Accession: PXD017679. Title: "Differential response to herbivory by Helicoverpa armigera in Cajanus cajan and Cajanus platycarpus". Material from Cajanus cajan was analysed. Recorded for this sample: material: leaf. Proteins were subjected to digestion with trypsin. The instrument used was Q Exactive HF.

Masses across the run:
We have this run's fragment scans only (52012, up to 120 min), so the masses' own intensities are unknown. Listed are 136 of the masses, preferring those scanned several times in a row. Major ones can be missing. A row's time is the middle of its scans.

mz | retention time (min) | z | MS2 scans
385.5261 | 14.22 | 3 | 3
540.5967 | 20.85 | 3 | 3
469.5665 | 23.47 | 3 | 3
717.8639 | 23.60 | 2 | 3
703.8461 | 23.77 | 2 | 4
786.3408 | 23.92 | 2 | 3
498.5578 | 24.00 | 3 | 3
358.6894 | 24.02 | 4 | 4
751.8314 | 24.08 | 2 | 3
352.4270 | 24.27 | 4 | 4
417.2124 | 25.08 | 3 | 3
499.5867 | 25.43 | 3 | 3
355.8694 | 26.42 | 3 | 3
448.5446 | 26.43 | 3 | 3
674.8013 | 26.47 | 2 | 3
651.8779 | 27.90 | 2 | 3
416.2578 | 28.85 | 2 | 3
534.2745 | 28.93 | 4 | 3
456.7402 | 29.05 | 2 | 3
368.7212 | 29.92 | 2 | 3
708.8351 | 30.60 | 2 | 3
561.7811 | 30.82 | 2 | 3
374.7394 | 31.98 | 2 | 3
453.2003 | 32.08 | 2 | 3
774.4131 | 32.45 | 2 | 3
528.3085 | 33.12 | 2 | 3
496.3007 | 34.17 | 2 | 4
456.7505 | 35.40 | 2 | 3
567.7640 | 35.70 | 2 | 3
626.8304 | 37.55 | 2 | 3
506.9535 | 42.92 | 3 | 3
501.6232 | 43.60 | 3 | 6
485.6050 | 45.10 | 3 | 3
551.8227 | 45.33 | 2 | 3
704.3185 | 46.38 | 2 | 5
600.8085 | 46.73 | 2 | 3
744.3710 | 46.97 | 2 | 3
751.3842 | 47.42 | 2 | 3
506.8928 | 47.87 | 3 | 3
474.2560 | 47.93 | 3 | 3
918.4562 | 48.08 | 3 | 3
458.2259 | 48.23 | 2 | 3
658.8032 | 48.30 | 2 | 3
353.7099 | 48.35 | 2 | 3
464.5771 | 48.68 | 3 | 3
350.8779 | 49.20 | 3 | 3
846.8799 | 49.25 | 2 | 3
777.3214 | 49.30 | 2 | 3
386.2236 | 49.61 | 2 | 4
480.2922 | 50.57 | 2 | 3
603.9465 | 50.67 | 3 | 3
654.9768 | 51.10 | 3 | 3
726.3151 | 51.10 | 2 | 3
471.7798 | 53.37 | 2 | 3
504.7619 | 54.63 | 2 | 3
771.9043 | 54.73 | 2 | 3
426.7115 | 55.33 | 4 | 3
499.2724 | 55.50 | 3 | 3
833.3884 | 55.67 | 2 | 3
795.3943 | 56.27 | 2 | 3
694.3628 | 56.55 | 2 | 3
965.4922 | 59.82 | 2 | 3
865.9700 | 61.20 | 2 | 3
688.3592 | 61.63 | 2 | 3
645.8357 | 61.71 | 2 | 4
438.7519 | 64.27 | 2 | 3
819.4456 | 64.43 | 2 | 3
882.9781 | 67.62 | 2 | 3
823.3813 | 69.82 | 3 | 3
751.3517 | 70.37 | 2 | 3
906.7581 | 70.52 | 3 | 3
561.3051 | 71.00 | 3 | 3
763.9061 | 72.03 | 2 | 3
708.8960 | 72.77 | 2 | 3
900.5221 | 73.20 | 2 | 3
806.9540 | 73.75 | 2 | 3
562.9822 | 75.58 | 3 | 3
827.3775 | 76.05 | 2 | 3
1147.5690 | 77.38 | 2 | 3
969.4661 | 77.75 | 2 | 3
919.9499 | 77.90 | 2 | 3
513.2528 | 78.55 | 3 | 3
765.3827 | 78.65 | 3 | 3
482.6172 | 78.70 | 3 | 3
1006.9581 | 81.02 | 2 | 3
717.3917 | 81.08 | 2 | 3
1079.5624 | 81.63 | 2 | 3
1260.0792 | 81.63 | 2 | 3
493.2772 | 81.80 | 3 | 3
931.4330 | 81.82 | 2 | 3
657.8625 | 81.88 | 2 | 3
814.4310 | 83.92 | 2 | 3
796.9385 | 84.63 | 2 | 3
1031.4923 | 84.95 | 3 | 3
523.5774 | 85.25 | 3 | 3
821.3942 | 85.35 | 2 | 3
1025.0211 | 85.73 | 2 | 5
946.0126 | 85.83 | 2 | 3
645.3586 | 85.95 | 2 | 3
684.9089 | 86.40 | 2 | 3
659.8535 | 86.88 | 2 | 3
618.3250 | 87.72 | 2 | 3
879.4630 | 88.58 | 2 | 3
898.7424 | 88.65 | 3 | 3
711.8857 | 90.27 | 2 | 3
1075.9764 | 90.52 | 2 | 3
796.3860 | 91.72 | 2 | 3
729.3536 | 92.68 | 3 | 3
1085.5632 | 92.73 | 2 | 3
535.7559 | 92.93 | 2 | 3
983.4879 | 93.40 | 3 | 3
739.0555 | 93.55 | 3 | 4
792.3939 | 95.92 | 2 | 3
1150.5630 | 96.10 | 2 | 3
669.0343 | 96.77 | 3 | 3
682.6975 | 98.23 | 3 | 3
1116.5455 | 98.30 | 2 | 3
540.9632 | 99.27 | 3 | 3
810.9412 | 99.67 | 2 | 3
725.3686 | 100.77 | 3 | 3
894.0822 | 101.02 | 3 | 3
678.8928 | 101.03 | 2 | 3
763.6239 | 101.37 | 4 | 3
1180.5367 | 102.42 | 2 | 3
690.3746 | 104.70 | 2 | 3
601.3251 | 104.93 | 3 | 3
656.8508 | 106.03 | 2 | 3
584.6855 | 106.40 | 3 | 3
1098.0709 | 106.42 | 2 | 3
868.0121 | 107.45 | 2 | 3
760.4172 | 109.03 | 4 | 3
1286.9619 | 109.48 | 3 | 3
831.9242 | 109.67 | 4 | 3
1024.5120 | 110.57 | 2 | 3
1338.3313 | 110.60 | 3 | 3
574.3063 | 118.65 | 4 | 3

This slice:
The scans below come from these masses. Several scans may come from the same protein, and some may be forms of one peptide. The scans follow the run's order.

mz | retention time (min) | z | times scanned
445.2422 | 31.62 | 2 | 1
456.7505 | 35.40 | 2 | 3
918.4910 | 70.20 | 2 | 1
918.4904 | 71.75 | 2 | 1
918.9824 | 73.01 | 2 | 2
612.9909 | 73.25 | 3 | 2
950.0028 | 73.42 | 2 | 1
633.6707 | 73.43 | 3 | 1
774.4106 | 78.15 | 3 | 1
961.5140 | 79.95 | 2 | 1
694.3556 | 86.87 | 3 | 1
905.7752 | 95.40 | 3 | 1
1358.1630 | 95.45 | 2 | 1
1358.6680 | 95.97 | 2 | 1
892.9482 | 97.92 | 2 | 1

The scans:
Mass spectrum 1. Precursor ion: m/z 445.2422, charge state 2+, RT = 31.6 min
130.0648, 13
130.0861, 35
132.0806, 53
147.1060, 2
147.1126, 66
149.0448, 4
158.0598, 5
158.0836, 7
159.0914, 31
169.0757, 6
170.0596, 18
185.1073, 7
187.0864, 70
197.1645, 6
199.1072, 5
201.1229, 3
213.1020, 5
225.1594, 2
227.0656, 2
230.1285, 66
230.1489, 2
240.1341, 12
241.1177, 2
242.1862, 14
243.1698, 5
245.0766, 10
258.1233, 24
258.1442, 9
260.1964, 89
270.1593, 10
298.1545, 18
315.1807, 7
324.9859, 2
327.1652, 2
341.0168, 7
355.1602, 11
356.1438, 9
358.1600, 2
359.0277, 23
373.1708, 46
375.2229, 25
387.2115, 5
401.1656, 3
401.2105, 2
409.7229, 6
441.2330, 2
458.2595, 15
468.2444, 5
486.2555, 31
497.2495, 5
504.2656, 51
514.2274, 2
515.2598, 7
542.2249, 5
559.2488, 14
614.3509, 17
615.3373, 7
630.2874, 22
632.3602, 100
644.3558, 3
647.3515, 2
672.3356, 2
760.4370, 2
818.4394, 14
Explained peaks: y1 +K 147.11, y2 +L 260.20, y3 +D 375.22, y4 +E 504.27, y5 +K 632.36, y6 +W 818.44, y6 2+ 409.72, b2 +AW 258.12, b4 +KE 515.26, b5 +D 630.29, y1-NH3 130.09, y2-H2O 242.19, y2-NH3 243.17, y4-H2O 486.26, y5-H2O 614.35, y5-NH3 615.34, y6-NH3 2+ 401.21, b4-H2O 497.25, a2 230.13, int(ED-H2O) 227.07, int(KE-CO) 230.15, int(KE-H2O) 240.13, int(ED) 245.08, int(KE) 258.14, int(WK) 315.18, int(KED-H2O) 355.16, int(EDL) 358.16, int(KED) 373.17, int(WKED) 559.25, immonium W 159.09
Best candidate: AWKEDLK
Confidence: firm
Source protein: Glutaredoxin-dependent peroxiredoxin (KK1_010182, A0A151TVB0)

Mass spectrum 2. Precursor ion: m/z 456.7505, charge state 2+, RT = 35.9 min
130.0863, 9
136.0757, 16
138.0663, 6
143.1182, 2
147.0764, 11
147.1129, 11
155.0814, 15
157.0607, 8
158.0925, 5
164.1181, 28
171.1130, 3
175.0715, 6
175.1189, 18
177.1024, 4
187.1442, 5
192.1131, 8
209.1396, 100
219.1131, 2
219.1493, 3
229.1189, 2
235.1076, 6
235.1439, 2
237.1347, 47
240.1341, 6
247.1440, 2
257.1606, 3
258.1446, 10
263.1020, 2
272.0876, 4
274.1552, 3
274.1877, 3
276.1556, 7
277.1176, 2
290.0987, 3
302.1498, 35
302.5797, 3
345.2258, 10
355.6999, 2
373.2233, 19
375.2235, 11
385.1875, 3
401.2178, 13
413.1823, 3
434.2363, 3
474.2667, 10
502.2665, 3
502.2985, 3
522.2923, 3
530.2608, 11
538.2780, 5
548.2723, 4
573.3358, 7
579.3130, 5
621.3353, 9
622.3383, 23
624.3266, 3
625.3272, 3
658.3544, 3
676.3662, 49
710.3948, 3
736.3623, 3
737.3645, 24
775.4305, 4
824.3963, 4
Explained peaks: y1 +K 147.11, y2 +E 276.16, y3 +V 375.22, y4 +F 522.29, y5 +G 579.31, y6 +P 676.37, y7 +V 775.43, b2 +HV 237.13, b5 +PGF 538.28, y1-NH3 130.09, y2-H2O 258.14, y6-H2O 658.35, a2 209.14, int(PG) 155.08, int(FV-CO) 219.15, int(VE) 229.12, int(FV) 247.14, int(PGF) 302.15, int(VPGF) 401.22, int(PGFVE) 530.26
Best candidate: HVPGFVEK
Confidence: firm
Source protein: Glutaredoxin-dependent peroxiredoxin (KK1_010182, A0A151TVB0)

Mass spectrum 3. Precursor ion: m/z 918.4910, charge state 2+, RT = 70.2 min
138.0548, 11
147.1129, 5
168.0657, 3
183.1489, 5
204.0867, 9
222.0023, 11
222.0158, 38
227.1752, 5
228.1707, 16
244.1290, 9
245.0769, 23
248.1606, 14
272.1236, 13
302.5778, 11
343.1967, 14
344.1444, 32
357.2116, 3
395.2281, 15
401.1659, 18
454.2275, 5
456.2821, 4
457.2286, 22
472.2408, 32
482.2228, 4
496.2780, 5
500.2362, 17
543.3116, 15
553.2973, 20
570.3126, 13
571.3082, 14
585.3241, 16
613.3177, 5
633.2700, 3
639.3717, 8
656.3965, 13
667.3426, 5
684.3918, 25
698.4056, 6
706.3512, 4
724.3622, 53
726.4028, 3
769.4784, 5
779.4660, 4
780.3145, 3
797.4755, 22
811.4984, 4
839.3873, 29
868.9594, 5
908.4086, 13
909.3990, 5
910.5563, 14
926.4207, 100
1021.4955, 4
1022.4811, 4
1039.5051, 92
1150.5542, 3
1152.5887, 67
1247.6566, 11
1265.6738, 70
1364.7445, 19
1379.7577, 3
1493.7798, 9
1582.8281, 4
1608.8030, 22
Explained peaks: y1 +K 147.11, y2 +T 248.16, y3 +F 395.23, y4 +T 496.28, y5 +G 553.30, y6 +N 667.34, y7 +G 724.36, y8 +D 839.39, y9 +S 926.42, y10 +L 1039.51, y11 +L 1152.59, y12 +L 1265.67, y13 +V 1364.74, y14 +E 1493.78, y15 +D 1608.80, y16 2+ +K 868.96, b2 +VK 228.17, b3 +D 343.20, b4 +E 472.24, b5 +V 571.31, b6 +L 684.39, b7 +L 797.48, b8 +L 910.56, b11 2+ +SDG 585.32, y7-H2O 706.35, y9-H2O 908.41, y9-NH3 909.40, y10-H2O 1021.50, y10-NH3 1022.48, y12-H2O 1247.66, b4-H2O 454.23, b7-H2O 779.47, a5 543.31, a6 656.40, a7 769.48, int(LL) 227.18, int(KD) 244.13, int(DE) 245.08, int(DEV) 344.14, int(DEVL) 457.23
Best candidate: VKDEVLLLSDGNGTFTK
Confidence: firm
Source protein: Glutaredoxin-dependent peroxiredoxin (KK1_010182, A0A151TVB0)

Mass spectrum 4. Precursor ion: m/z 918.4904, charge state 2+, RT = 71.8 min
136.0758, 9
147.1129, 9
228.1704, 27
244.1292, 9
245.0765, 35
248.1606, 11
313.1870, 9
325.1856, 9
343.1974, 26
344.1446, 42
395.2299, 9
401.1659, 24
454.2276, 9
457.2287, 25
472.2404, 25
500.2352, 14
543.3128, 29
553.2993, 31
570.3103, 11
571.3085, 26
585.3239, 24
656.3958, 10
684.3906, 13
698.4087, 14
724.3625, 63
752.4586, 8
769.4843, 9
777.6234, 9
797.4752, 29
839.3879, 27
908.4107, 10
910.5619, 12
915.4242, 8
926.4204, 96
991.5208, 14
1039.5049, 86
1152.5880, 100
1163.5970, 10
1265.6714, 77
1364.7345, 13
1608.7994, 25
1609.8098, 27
The same precursor as scan 3, but 2 min later. The peaks in common include that scan's y7, y8, y9, y10, y11, y12, y13 and y15.
Explained peaks: y1 +K 147.11, y2 +T 248.16, y3 +F 395.23, y5 +GT 553.30, y7 +GN 724.36, y8 +D 839.39, y9 +S 926.42, y10 +L 1039.50, y11 +L 1152.59, y12 +L 1265.67, y13 +V 1364.73, y15 +DE 1608.80, b2 +VK 228.17, b3 +D 343.20, b4 +E 472.24, b5 +V 571.31, b6 +L 684.39, b7 +L 797.48, b8 +L 910.56, b11 2+ +SDG 585.32, y9-H2O 908.41, b3-H2O 325.19, b4-H2O 454.23, a5 543.31, a6 656.40, a7 769.48, int(KD) 244.13, int(DE) 245.08, int(DEV) 344.14, int(DEVL) 457.23, y15 13C 1609.81
Best candidate: VKDEVLLLSDGNGTFTK
Confidence: firm
Source protein: Glutaredoxin-dependent peroxiredoxin (KK1_010182, A0A151TVB0)

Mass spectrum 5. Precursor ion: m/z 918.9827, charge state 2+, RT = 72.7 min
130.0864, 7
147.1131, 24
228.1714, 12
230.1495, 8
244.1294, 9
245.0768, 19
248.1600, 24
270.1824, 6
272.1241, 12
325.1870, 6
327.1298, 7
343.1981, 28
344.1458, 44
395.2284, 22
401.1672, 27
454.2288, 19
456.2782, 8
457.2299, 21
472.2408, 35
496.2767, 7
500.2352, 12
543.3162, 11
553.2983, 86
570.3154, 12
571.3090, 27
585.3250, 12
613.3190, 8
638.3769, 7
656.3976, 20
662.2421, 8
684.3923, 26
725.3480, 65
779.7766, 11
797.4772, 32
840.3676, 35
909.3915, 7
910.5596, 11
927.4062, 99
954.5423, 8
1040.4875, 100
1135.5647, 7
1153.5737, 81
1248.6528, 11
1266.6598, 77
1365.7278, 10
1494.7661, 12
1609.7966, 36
Relative to scan 3, the neutral mass is about 0.98 Da heavier. The peaks in common include that scan's b7, b8, b11 2+, y1, y2, y3, y4 and y5. Moved by the same mass: scan 3's y7 to 725.35, y8 to 840.37, y9 to 927.41, y10 to 1040.49, y11 to 1153.57.
Explained peaks: y1 +K 147.11, y2 +T 248.16, y3 +F 395.23, y4 +T 496.28, y5 +G 553.30, y7 +GN(+0.98) 725.35, y8 +D 840.37, y9 +S 927.41, y10 +L 1040.49, y11 +L 1153.57, y12 +L 1266.66, y13 +V 1365.73, y14 +E 1494.77, y15 +D 1609.80, b2 +VK 228.17, b3 +D 343.20, b4 +E 472.24, b5 +V 571.31, b6 +L 684.39, b7 +L 797.48, b8 +L 910.56, b11 2+ +SDG 585.33, y1-NH3 130.09, y2-H2O 230.15, y9-H2O 909.39, y11-H2O 1135.56, y12-H2O 1248.65, b3-H2O 325.19, b4-H2O 454.23, a5 543.32, a6 656.40, int(KD) 244.13, int(DE) 245.08, int(DEV) 344.15, int(DEVL) 457.23
Best candidate: VKDEVLLLSDGN(+0.98)GTFTK
Confidence: firm
Source protein: Glutaredoxin-dependent peroxiredoxin (KK1_010182, A0A151TVB0)

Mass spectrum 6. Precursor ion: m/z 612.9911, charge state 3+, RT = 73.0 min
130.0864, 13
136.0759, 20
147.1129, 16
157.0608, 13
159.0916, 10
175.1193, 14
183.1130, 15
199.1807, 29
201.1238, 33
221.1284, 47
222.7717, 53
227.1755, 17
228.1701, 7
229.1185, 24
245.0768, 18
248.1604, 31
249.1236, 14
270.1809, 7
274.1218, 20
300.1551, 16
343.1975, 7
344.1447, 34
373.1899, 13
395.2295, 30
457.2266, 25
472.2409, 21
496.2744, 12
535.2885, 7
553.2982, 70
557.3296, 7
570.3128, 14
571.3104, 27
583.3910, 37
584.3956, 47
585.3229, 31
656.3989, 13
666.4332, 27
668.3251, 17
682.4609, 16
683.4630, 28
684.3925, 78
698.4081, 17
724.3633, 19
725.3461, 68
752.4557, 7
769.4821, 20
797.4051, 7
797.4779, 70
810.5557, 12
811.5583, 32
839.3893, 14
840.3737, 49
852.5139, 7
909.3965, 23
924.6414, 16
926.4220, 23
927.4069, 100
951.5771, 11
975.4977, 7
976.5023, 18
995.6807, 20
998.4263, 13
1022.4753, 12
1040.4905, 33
The same neutral mass as scan 5, at another charge and at about the same time. Recurring here: scan 5's y2, y3, y4, y5, y7, y8, y9 and y10.
Explained peaks: y1 +K 147.11, y2 +T 248.16, y3 +F 395.23, y4 +T 496.27, y5 +G 553.30, y6 +N(+0.98) 668.33, y7 +G 725.35, y8 +D 840.37, y9 +S 927.41, y10 +L 1040.49, b2 +VK 228.17, b3 +D 343.20, b4 +E 472.24, b5 +V 571.31, b6 +L 684.39, b7 +L 797.48, b11 2+ 585.32, y1-NH3 130.09, y5-H2O 535.29, y9-H2O 909.40, y10-H2O 1022.48, a6 656.40, a7 769.48, int(LS-H2O) 183.11, int(LL-CO) 199.18, int(LS) 201.12, int(TF-CO) 221.13, int(LL) 227.18, int(EV) 229.12, int(DE) 245.08, int(TF) 249.12, int(DEV) 344.14, int(DEVL) 457.23
Best candidate: VKDEVLLLSDGN(+0.98)GTFTK
Confidence: firm
Source protein: Glutaredoxin-dependent peroxiredoxin (KK1_010182, A0A151TVB0)

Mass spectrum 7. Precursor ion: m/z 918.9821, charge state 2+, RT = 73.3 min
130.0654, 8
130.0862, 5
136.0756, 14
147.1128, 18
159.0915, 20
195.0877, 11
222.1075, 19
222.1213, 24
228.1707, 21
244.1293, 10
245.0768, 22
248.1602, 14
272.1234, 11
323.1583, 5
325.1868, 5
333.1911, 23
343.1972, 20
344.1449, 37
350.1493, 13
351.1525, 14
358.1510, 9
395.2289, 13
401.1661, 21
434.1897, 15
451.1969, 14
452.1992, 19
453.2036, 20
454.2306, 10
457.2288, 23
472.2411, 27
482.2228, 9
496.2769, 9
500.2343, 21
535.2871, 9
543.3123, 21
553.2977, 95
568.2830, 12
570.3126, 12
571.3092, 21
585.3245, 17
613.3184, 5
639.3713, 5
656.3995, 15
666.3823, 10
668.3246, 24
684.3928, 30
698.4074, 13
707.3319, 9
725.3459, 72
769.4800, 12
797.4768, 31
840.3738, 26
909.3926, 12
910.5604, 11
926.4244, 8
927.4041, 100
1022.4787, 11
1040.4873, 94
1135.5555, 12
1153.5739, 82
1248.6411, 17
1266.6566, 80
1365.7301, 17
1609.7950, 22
Same precursor as scan 5. Shared peaks include that scan's y7, y8, y9, y10, y11, y12, y13 and y15.
Explained peaks: y1 +K 147.11, y2 +T 248.16, y3 +F 395.23, y4 +T 496.28, y5 +G 553.30, y6 +N(+0.98) 668.32, y7 +G 725.35, y8 +D 840.37, y9 +S 927.40, y10 +L 1040.49, y11 +L 1153.57, y12 +L 1266.66, y13 +V 1365.73, y15 +DE 1609.80, b2 +VK 228.17, b3 +D 343.20, b4 +E 472.24, b5 +V 571.31, b6 +L 684.39, b7 +L 797.48, b8 +L 910.56, b11 2+ +SDG 585.32, y1-NH3 130.09, y5-H2O 535.29, y7-H2O 707.33, y9-H2O 909.39, y10-H2O 1022.48, y11-H2O 1135.56, y11-H2O 2+ 568.28, y12-H2O 1248.64, b3-H2O 325.19, b4-H2O 454.23, b6-H2O 666.38, a5 543.31, a6 656.40, a7 769.48, int(KD) 244.13, int(DE) 245.08, int(DEV) 344.14, int(DEVL) 457.23
Best candidate: VKDEVLLLSDGN(+0.98)GTFTK
Confidence: firm
Source protein: Glutaredoxin-dependent peroxiredoxin (KK1_010182, A0A151TVB0)

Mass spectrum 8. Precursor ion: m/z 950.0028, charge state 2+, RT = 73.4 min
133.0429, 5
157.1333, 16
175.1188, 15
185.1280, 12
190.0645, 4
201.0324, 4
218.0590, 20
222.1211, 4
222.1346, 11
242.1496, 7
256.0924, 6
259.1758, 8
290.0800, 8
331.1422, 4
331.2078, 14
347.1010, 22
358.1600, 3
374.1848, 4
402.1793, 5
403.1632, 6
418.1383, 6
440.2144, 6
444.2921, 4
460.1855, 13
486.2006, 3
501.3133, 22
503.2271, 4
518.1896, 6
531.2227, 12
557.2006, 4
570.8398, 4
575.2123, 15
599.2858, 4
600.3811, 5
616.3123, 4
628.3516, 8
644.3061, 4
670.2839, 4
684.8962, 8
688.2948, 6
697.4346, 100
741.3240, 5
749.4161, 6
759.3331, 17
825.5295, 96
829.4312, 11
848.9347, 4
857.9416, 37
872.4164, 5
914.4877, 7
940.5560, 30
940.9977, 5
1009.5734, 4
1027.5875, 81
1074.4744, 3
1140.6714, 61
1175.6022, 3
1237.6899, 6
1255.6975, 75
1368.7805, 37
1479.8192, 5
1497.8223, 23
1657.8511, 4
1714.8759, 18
Explained peaks: y1 +R 175.12, y3 +GV 331.21, y4 +L 444.29, y5 +G 501.31, y6 +V 600.38, y7 +P 697.43, y8 +K 825.53, y9 +D 940.56, y10 +S 1027.59, y11 +L 1140.67, y11 2+ 570.84, y12 +D 1255.70, y12 2+ 628.35, y13 +L 1368.78, y13 2+ 684.90, y14 +E 1497.82, y14 2+ 749.42, y15 +C(+57.02) 1657.85, y15 2+ 829.43, y16 +G 1714.88, y16 2+ 857.94, y17 2+ +I 914.49, b2 +AI 185.13, b3 +G 242.15, b4 +C(+57.02) 402.18, b5 +E 531.22, b6 +L 644.31, b7 +D 759.33, b8 +L 872.42, b10 +SD 1074.47, y10-H2O 1009.57, y12-H2O 1237.69, y14-H2O 1479.82, y16-H2O 2+ 848.93, b7-H2O 741.32, a2 157.13, a4 374.18, a5 503.23, a6 616.31, precursor-H2O 2+ 941.00, int(GC(+57.02)-CO) 190.06, int(GC(+57.02)) 218.06, int(C(+57.02)E) 290.08, int(IGC(+57.02)) 331.14, int(GC(+57.02)E) 347.10, int(ELD) 358.16, int(C(+57.02)EL) 403.16, int(IGC(+57.02)E) 460.19, int(C(+57.02)ELD) 518.19, immonium C(cam) 133.04
Best candidate: AIGC(+57.02)ELDLSDKPVGLGVR
Confidence: firm
Source protein: Glutaredoxin-dependent peroxiredoxin (KK1_010182, A0A151TVB0)

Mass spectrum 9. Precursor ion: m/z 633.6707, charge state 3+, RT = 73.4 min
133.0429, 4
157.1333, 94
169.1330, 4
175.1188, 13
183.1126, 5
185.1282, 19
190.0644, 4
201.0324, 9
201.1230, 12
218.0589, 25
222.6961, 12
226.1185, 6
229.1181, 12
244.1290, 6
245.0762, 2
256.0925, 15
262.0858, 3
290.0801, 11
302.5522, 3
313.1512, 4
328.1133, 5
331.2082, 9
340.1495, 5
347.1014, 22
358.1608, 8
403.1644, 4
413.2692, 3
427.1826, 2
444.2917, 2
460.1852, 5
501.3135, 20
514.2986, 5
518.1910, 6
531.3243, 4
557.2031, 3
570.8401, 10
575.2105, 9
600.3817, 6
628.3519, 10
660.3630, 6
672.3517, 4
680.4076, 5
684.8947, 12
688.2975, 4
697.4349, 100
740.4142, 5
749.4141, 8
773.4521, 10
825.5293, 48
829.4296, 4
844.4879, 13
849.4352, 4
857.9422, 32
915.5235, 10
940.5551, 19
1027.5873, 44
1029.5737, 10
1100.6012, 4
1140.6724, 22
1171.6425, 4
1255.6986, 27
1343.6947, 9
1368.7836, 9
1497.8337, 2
The same neutral mass as scan 8, in a different charge state and at about the same time. Shared peaks include that scan's y12, y12 2+, y13, y13 2+, y14, y14 2+, y15 2+ and y16 2+.
Explained peaks: y1 +R 175.12, y3 +GV 331.21, y4 +L 444.29, y5 +G 501.31, y6 +V 600.38, y7 +P 697.43, y8 +K 825.53, y8 2+ 413.27, y9 +D 940.56, y10 +S 1027.59, y10 2+ 514.30, y11 +L 1140.67, y11 2+ 570.84, y12 +D 1255.70, y12 2+ 628.35, y13 +L 1368.78, y13 2+ 684.89, y14 +E 1497.83, y14 2+ 749.41, y15 2+ +C(+57.02) 829.43, y16 2+ +G 857.94, b2 +AI 185.13, y7-NH3 680.41, y14-H2O 2+ 740.41, y16-NH3 2+ 849.44, a2 157.13, int(LS-H2O) 183.11, int(GC(+57.02)-CO) 190.06, int(LS) 201.12, int(GC(+57.02)) 218.06, int(LD) 229.12, int(DK) 244.13, int(C(+57.02)E-CO) 262.09, int(C(+57.02)E) 290.08, int(ELD-H2O) 340.15, int(GC(+57.02)E) 347.10, int(ELD) 358.16, int(C(+57.02)EL) 403.16, int(IGC(+57.02)E) 460.19, int(C(+57.02)ELD) 518.19, immonium C(cam) 133.04
Best candidate: AIGC(+57.02)ELDLSDKPVGLGVR
Confidence: firm
Source protein: Glutaredoxin-dependent peroxiredoxin (KK1_010182, A0A151TVB0)

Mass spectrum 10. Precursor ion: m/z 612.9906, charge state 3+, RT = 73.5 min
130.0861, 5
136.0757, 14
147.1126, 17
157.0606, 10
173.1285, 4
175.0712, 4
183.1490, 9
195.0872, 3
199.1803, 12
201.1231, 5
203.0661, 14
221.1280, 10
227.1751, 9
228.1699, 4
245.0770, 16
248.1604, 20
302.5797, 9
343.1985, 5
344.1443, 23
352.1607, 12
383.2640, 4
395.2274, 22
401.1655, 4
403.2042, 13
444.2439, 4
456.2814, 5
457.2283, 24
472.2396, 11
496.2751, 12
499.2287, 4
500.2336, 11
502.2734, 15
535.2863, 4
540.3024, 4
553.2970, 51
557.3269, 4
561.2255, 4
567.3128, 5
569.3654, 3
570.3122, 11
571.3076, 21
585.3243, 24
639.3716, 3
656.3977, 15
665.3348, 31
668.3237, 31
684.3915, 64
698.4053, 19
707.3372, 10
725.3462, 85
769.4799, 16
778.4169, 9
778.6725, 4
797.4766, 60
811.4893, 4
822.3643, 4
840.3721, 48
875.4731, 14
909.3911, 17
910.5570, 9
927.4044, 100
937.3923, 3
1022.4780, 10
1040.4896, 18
The same neutral mass as scan 7, in a different charge state and at about the same time. The peaks in common include scan 7's y3, y4, y5, y6, y7, y8, y9 and y10.
Explained peaks: y1 +K 147.11, y2 +T 248.16, y3 +F 395.23, y4 +T 496.28, y5 +G 553.30, y6 +N(+0.98) 668.32, y7 +G 725.35, y8 +D 840.37, y9 +S 927.40, y10 +L 1040.49, b2 +VK 228.17, b3 +D 343.20, b4 +E 472.24, b5 +V 571.31, b6 +L 684.39, b7 +L 797.48, b8 +L 910.56, b11 2+ +SDG 585.32, y1-NH3 130.09, y5-H2O 535.29, y7-H2O 707.34, y8-H2O 822.36, y9-H2O 909.39, y10-H2O 1022.48, a4 444.24, a6 656.40, a7 769.48, int(LS-CO) 173.13, int(SD-CO) 175.07, int(LL-CO) 199.18, int(LS) 201.12, int(SD) 203.07, int(LL) 227.18, int(DE) 245.08, int(DEV) 344.14, int(DEVL) 457.23
Best candidate: VKDEVLLLSDGN(+0.98)GTFTK
Confidence: firm
Source protein: Glutaredoxin-dependent peroxiredoxin (KK1_010182, A0A151TVB0)

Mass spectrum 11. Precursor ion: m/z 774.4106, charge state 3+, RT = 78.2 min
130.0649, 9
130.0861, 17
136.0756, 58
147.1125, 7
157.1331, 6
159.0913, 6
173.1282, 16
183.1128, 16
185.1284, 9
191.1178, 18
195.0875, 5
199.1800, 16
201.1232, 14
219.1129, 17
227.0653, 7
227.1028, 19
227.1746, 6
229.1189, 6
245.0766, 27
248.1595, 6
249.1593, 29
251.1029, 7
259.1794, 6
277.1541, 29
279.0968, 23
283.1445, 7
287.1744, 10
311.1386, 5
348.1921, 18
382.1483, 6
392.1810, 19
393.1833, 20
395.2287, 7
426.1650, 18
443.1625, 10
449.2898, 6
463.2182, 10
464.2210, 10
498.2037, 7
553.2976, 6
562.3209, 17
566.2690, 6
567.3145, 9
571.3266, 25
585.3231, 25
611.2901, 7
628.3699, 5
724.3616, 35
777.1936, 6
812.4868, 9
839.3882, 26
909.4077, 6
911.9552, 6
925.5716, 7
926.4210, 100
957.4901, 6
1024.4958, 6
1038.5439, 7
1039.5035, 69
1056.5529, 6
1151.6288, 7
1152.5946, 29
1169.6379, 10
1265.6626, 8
Against scan 3, the neutral mass is about 485.24 Da heavier. Recurring here: that scan's y3, y5, y7, y8, y9, y10, y11 and y12. Moved by the same mass: that scan's b4 to 957.49 (b8 here), b5 to 1056.55 (b9 here), b6 to 1169.64 (b10 here).
Explained peaks: y1 +K 147.11, y2 +T 248.16, y3 +F 395.23, y5 +GT 553.30, y5 2+ 277.15, y7 +GN 724.36, y8 +D 839.39, y9 +S 926.42, y10 +L 1039.50, y11 +L 1152.59, y12 +L 1265.66, b2 +ED 245.08, b5 +LKV 585.32, b8 +KDE 957.49, b9 +V 1056.55, b10 +L 1169.64, y1-NH3 130.09, b2-H2O 227.07, b5-H2O 567.31, b9-H2O 1038.54, b10-H2O 1151.63, int(LS-CO) 173.13, int(LS-H2O) 183.11, int(LL-CO) 199.18, int(LS) 201.12, int(LL) 227.17, int(DL) 229.12
Best candidate: EDLKVKDEVLLLSDGNGTFTK
Confidence: firm
Source protein: Glutaredoxin-dependent peroxiredoxin (KK1_010182, A0A151TVB0)

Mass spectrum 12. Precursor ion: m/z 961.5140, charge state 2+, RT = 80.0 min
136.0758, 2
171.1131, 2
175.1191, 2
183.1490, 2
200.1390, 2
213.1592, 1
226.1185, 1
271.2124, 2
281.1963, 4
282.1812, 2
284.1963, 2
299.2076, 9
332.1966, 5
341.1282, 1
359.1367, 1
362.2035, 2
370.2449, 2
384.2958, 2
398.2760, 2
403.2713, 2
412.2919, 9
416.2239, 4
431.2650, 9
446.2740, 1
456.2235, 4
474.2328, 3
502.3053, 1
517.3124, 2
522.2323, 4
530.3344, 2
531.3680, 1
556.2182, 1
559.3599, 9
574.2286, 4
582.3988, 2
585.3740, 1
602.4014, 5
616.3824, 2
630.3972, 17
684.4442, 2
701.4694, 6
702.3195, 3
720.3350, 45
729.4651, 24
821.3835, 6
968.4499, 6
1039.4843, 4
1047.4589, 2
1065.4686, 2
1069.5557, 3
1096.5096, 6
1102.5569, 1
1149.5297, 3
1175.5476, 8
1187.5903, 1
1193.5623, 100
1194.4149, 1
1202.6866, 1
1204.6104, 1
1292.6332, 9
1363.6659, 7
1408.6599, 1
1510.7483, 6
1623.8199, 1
Explained peaks: y3 +SQK 362.20, y4 +C(+57.02) 522.23, y6 +PT 720.34, y7 +T 821.38, y8 +F 968.45, y9 +A 1039.48, y10 +G 1096.51, y11 +P 1193.56, y12 +V 1292.63, y13 +A 1363.67, y14 +F 1510.75, y15 +L 1623.82, b2 +KA 200.14, b3 +V 299.21, b4 +L 412.29, b5 +F 559.36, b6 +A 630.40, b7 +V 729.47, b12 1202.69, y6-H2O 702.32, y11-H2O 1175.55, b3-H2O 281.20, b3-NH3 282.18, a3 271.21, a4 384.30, a5 531.37, a6 602.40, a7 701.47, int(AV) 171.11, int(VL) 213.16, int(PGA) 226.12, int(AVL) 284.20, int(LFA) 332.20, int(PTC(+57.02)-H2O) 341.13, int(PTC(+57.02)) 359.14, int(AVLF) 431.27, int(PGAFT) 474.23, int(PTC(+57.02)SQ) 574.23
Best candidate: KAVLFAVPGAFTPTC(+57.02)SQK
Confidence: firm
Source protein: Glutaredoxin-dependent peroxiredoxin (KK1_010182, A0A151TVB0)

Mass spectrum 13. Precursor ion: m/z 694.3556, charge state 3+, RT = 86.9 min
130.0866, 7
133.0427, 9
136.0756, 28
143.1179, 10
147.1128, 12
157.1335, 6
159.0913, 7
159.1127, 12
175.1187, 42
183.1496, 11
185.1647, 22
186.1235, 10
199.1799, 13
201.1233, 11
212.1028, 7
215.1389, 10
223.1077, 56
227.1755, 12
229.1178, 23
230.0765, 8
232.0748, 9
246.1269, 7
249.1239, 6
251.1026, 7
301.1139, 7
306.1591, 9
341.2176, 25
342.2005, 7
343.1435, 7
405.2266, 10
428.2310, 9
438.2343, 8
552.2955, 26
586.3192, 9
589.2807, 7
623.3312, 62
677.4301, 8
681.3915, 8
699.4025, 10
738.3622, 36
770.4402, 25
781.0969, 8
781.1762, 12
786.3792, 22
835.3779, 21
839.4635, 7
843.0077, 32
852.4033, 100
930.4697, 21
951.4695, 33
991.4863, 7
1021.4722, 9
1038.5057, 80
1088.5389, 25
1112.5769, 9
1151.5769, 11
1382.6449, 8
Explained peaks: y1 +R 175.12, y2 +M 306.16, y3 +V 405.23, y4 +F 552.30, y5 +A 623.33, y6 +D 738.36, y7 +N 852.40, y8 +V 951.47, y9 +S 1038.51, y10 +I 1151.58, y12 +AC(+57.02) 1382.64, b6 586.32, b7 +I 699.40, b8 +A 770.44, b9 +C(+57.02) 930.47, y7-NH3 835.38, y9-NH3 1021.47, b7-H2O 681.39, b11-H2O 1112.58, int(KG) 186.12, int(IS) 201.12, int(TI) 215.14, int(VD(+14.02)) 229.12, int(ND) 230.08, int(AC(+57.02)) 232.07, int(NDA) 301.11, immonium C(cam) 133.04
Best candidate: AKGVD(+14.02)TIAC(+57.02)ISVNDAFVMR
Confidence: fair
Other possibilities: AK(+14.02)GVDTIAC(+57.02)ISVNDAFVMR (speculative)
Source protein: Glutaredoxin-dependent peroxiredoxin (KK1_010182, A0A151TVB0)

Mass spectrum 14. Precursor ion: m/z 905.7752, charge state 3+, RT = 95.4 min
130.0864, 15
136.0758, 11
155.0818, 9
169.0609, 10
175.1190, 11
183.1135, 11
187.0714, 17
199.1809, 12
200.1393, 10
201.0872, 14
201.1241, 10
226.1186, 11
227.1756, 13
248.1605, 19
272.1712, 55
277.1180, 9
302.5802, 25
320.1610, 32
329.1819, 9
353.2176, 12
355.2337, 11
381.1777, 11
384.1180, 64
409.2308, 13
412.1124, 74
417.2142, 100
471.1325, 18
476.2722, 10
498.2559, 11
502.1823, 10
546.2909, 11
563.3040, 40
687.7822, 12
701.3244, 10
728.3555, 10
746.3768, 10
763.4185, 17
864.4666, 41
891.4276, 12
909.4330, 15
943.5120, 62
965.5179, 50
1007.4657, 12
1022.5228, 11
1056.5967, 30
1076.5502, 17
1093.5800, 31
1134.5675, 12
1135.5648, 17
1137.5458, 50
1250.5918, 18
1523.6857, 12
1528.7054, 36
Explained peaks: y2 +TK 248.16, y4 +DL 476.27, y5 +S 563.30, y7 +TV 763.42, y8 +T 864.47, y9 +T 965.52, y10 +Q 1093.58, b7 746.38, b8 +Y 909.43, b9 +L 1022.52, b10 +D 1137.55, b14 1523.69, y1-NH3 130.09, y10-NH3 1076.55, b7-H2O 728.36, b8-H2O 891.43, int(ATF) 320.16, int(VQT) 329.18, immonium Y 136.08
Best candidate: LPEATFSYLDAEGEVQTTTVSDLTK
Confidence: good
Source protein: Glutaredoxin-dependent peroxiredoxin (KK1_010182, A0A151TVB0)

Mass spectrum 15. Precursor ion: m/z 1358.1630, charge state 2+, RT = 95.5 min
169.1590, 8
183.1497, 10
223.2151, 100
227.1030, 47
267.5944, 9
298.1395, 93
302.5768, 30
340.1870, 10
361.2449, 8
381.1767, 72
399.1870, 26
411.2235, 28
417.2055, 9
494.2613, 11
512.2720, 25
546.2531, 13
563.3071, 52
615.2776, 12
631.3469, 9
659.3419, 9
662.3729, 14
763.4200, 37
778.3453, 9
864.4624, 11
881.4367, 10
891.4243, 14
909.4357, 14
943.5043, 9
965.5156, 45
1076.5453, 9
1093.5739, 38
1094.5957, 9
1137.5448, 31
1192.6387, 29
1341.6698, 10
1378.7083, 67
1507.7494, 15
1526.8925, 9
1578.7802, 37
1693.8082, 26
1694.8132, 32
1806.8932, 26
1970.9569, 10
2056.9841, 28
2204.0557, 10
The same neutral mass as scan 14, at another charge and at about the same time. Recurring here: that scan's b8, b10, y5, y7, y8, y9 and y10.
Explained peaks: y3 +LTK 361.24, y5 +SD 563.31, y6 +V 662.37, y7 +T 763.42, y8 +T 864.46, y9 +T 965.52, y10 +Q 1093.57, y11 +V 1192.64, y13 +GE 1378.71, y14 +E 1507.75, y15 +A 1578.78, y16 +D 1693.81, y17 +L 1806.89, y19 +SY 2056.98, y20 +F 2204.06, b3 +LPE 340.19, b4 +A 411.22, b5 +T 512.27, b6 +F 659.34, b8 +SY 909.44, b10 +LD 1137.54, y10-NH3 1076.55, b5-H2O 494.26, b8-H2O 891.42, a2 183.15, a6 631.35, a8 881.44, int(PE) 227.10, int(PEA) 298.14, int(PEAT) 399.19, int(PEATF) 546.25, y16 13C 1694.81
Best candidate: LPEATFSYLDAEGEVQTTTVSDLTK
Confidence: firm
Source protein: Glutaredoxin-dependent peroxiredoxin (KK1_010182, A0A151TVB0)

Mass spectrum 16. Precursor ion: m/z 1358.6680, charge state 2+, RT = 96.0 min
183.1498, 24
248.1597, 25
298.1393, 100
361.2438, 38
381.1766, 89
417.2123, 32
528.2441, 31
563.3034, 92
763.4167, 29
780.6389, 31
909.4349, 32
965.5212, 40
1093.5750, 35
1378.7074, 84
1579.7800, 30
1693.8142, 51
Explained peaks: y2 +TK 248.16, y3 +L 361.24, y5 +SD 563.30, y7 +TV 763.42, y9 +TT 965.52, y10 +Q 1093.58, y13 +GEV 1378.71, y16 +DAE 1693.81, b8 909.43, a2 183.15, int(PEA) 298.14
Best candidate: LPEATFSYLDAEGEVQTTTVSDLTK via the M+1 peak
Confidence: good
Source protein: Glutaredoxin-dependent peroxiredoxin (KK1_010182, A0A151TVB0)

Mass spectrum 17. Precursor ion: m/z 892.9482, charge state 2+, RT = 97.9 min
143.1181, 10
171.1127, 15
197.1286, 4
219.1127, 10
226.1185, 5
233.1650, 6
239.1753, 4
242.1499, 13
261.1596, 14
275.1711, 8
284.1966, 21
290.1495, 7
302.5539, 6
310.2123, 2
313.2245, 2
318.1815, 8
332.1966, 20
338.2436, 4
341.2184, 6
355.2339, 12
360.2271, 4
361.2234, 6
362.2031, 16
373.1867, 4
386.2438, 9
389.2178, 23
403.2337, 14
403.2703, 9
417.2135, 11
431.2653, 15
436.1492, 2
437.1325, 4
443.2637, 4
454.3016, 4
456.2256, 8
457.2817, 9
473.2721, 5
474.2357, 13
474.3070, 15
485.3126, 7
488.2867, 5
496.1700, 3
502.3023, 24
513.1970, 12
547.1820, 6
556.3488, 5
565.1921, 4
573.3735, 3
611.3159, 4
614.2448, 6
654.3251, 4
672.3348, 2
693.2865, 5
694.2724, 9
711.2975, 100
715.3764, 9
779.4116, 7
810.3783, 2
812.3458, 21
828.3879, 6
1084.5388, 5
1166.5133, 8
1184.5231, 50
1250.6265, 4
Explained peaks: y2 +QK 275.17, y3 +S 362.20, y4 +C(+47.98) 513.20, y5 +T 614.24, y6 +P 711.30, y7 +T 812.35, y11 1184.52, b2 +AV 171.11, b3 +L 284.20, b4 +F 431.27, b5 +A 502.30, y4-NH3 496.17, y6-H2O 693.29, y6-NH3 694.27, y11-H2O 1166.51, a2 143.12, a4 403.27, a5 474.31, int(VP) 197.13, int(FA) 219.11, int(PGA) 226.12, int(LF-CO) 233.17, int(LF) 261.16, int(FAV) 318.18, int(LFA) 332.20, int(VLF) 360.23, int(PGAF) 373.19, int(AFTP) 417.21, int(PTC(+47.98)S) 437.13, int(PGAFT) 474.24, int(PTC(+47.98)SQ) 565.19
Best candidate: AVLFAVPGAFTPTC(+47.98)SQK
Confidence: good
Source protein: Glutaredoxin-dependent peroxiredoxin (KK1_010182, A0A151TVB0)

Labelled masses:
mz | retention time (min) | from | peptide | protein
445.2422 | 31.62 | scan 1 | AWKEDLK | Glutaredoxin-dependent peroxiredoxin (A0A151TVB0)
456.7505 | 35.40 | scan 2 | HVPGFVEK | Glutaredoxin-dependent peroxiredoxin (A0A151TVB0)
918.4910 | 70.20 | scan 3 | VKDEVLLLSDGNGTFTK | Glutaredoxin-dependent peroxiredoxin (A0A151TVB0)
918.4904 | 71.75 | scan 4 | VKDEVLLLSDGNGTFTK | Glutaredoxin-dependent peroxiredoxin (A0A151TVB0)
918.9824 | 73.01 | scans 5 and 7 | VKDEVLLLSDGN(+0.98)GTFTK | Glutaredoxin-dependent peroxiredoxin (A0A151TVB0)
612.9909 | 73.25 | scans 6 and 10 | VKDEVLLLSDGN(+0.98)GTFTK | Glutaredoxin-dependent peroxiredoxin (A0A151TVB0)
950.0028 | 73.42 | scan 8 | AIGC(+57.02)ELDLSDKPVGLGVR | Glutaredoxin-dependent peroxiredoxin (A0A151TVB0)
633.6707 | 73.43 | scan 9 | AIGC(+57.02)ELDLSDKPVGLGVR | Glutaredoxin-dependent peroxiredoxin (A0A151TVB0)
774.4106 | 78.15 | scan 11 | EDLKVKDEVLLLSDGNGTFTK | Glutaredoxin-dependent peroxiredoxin (A0A151TVB0)
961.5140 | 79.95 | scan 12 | KAVLFAVPGAFTPTC(+57.02)SQK | Glutaredoxin-dependent peroxiredoxin (A0A151TVB0)
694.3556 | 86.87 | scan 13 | AKGVD(+14.02)TIAC(+57.02)ISVNDAFVMR (site uncertain) | Glutaredoxin-dependent peroxiredoxin (A0A151TVB0)
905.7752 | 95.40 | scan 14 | LPEATFSYLDAEGEVQTTTVSDLTK | Glutaredoxin-dependent peroxiredoxin (A0A151TVB0)
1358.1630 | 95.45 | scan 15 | LPEATFSYLDAEGEVQTTTVSDLTK | Glutaredoxin-dependent peroxiredoxin (A0A151TVB0)
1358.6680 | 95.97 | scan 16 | LPEATFSYLDAEGEVQTTTVSDLTK via the M+1 peak | Glutaredoxin-dependent peroxiredoxin (A0A151TVB0)
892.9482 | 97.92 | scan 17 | AVLFAVPGAFTPTC(+47.98)SQK | Glutaredoxin-dependent peroxiredoxin (A0A151TVB0)

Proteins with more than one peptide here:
- Scans 1, 2, 3, 4, 5, 6, 7, 8, 9, 10, 11, 12, 13, 14, 15, 16 and 17: 9 peptides of Glutaredoxin-dependent peroxiredoxin (KK1_010182, A0A151TVB0). These scans cover residues 55-79, 82-107 and 113-173 of its 209 residues.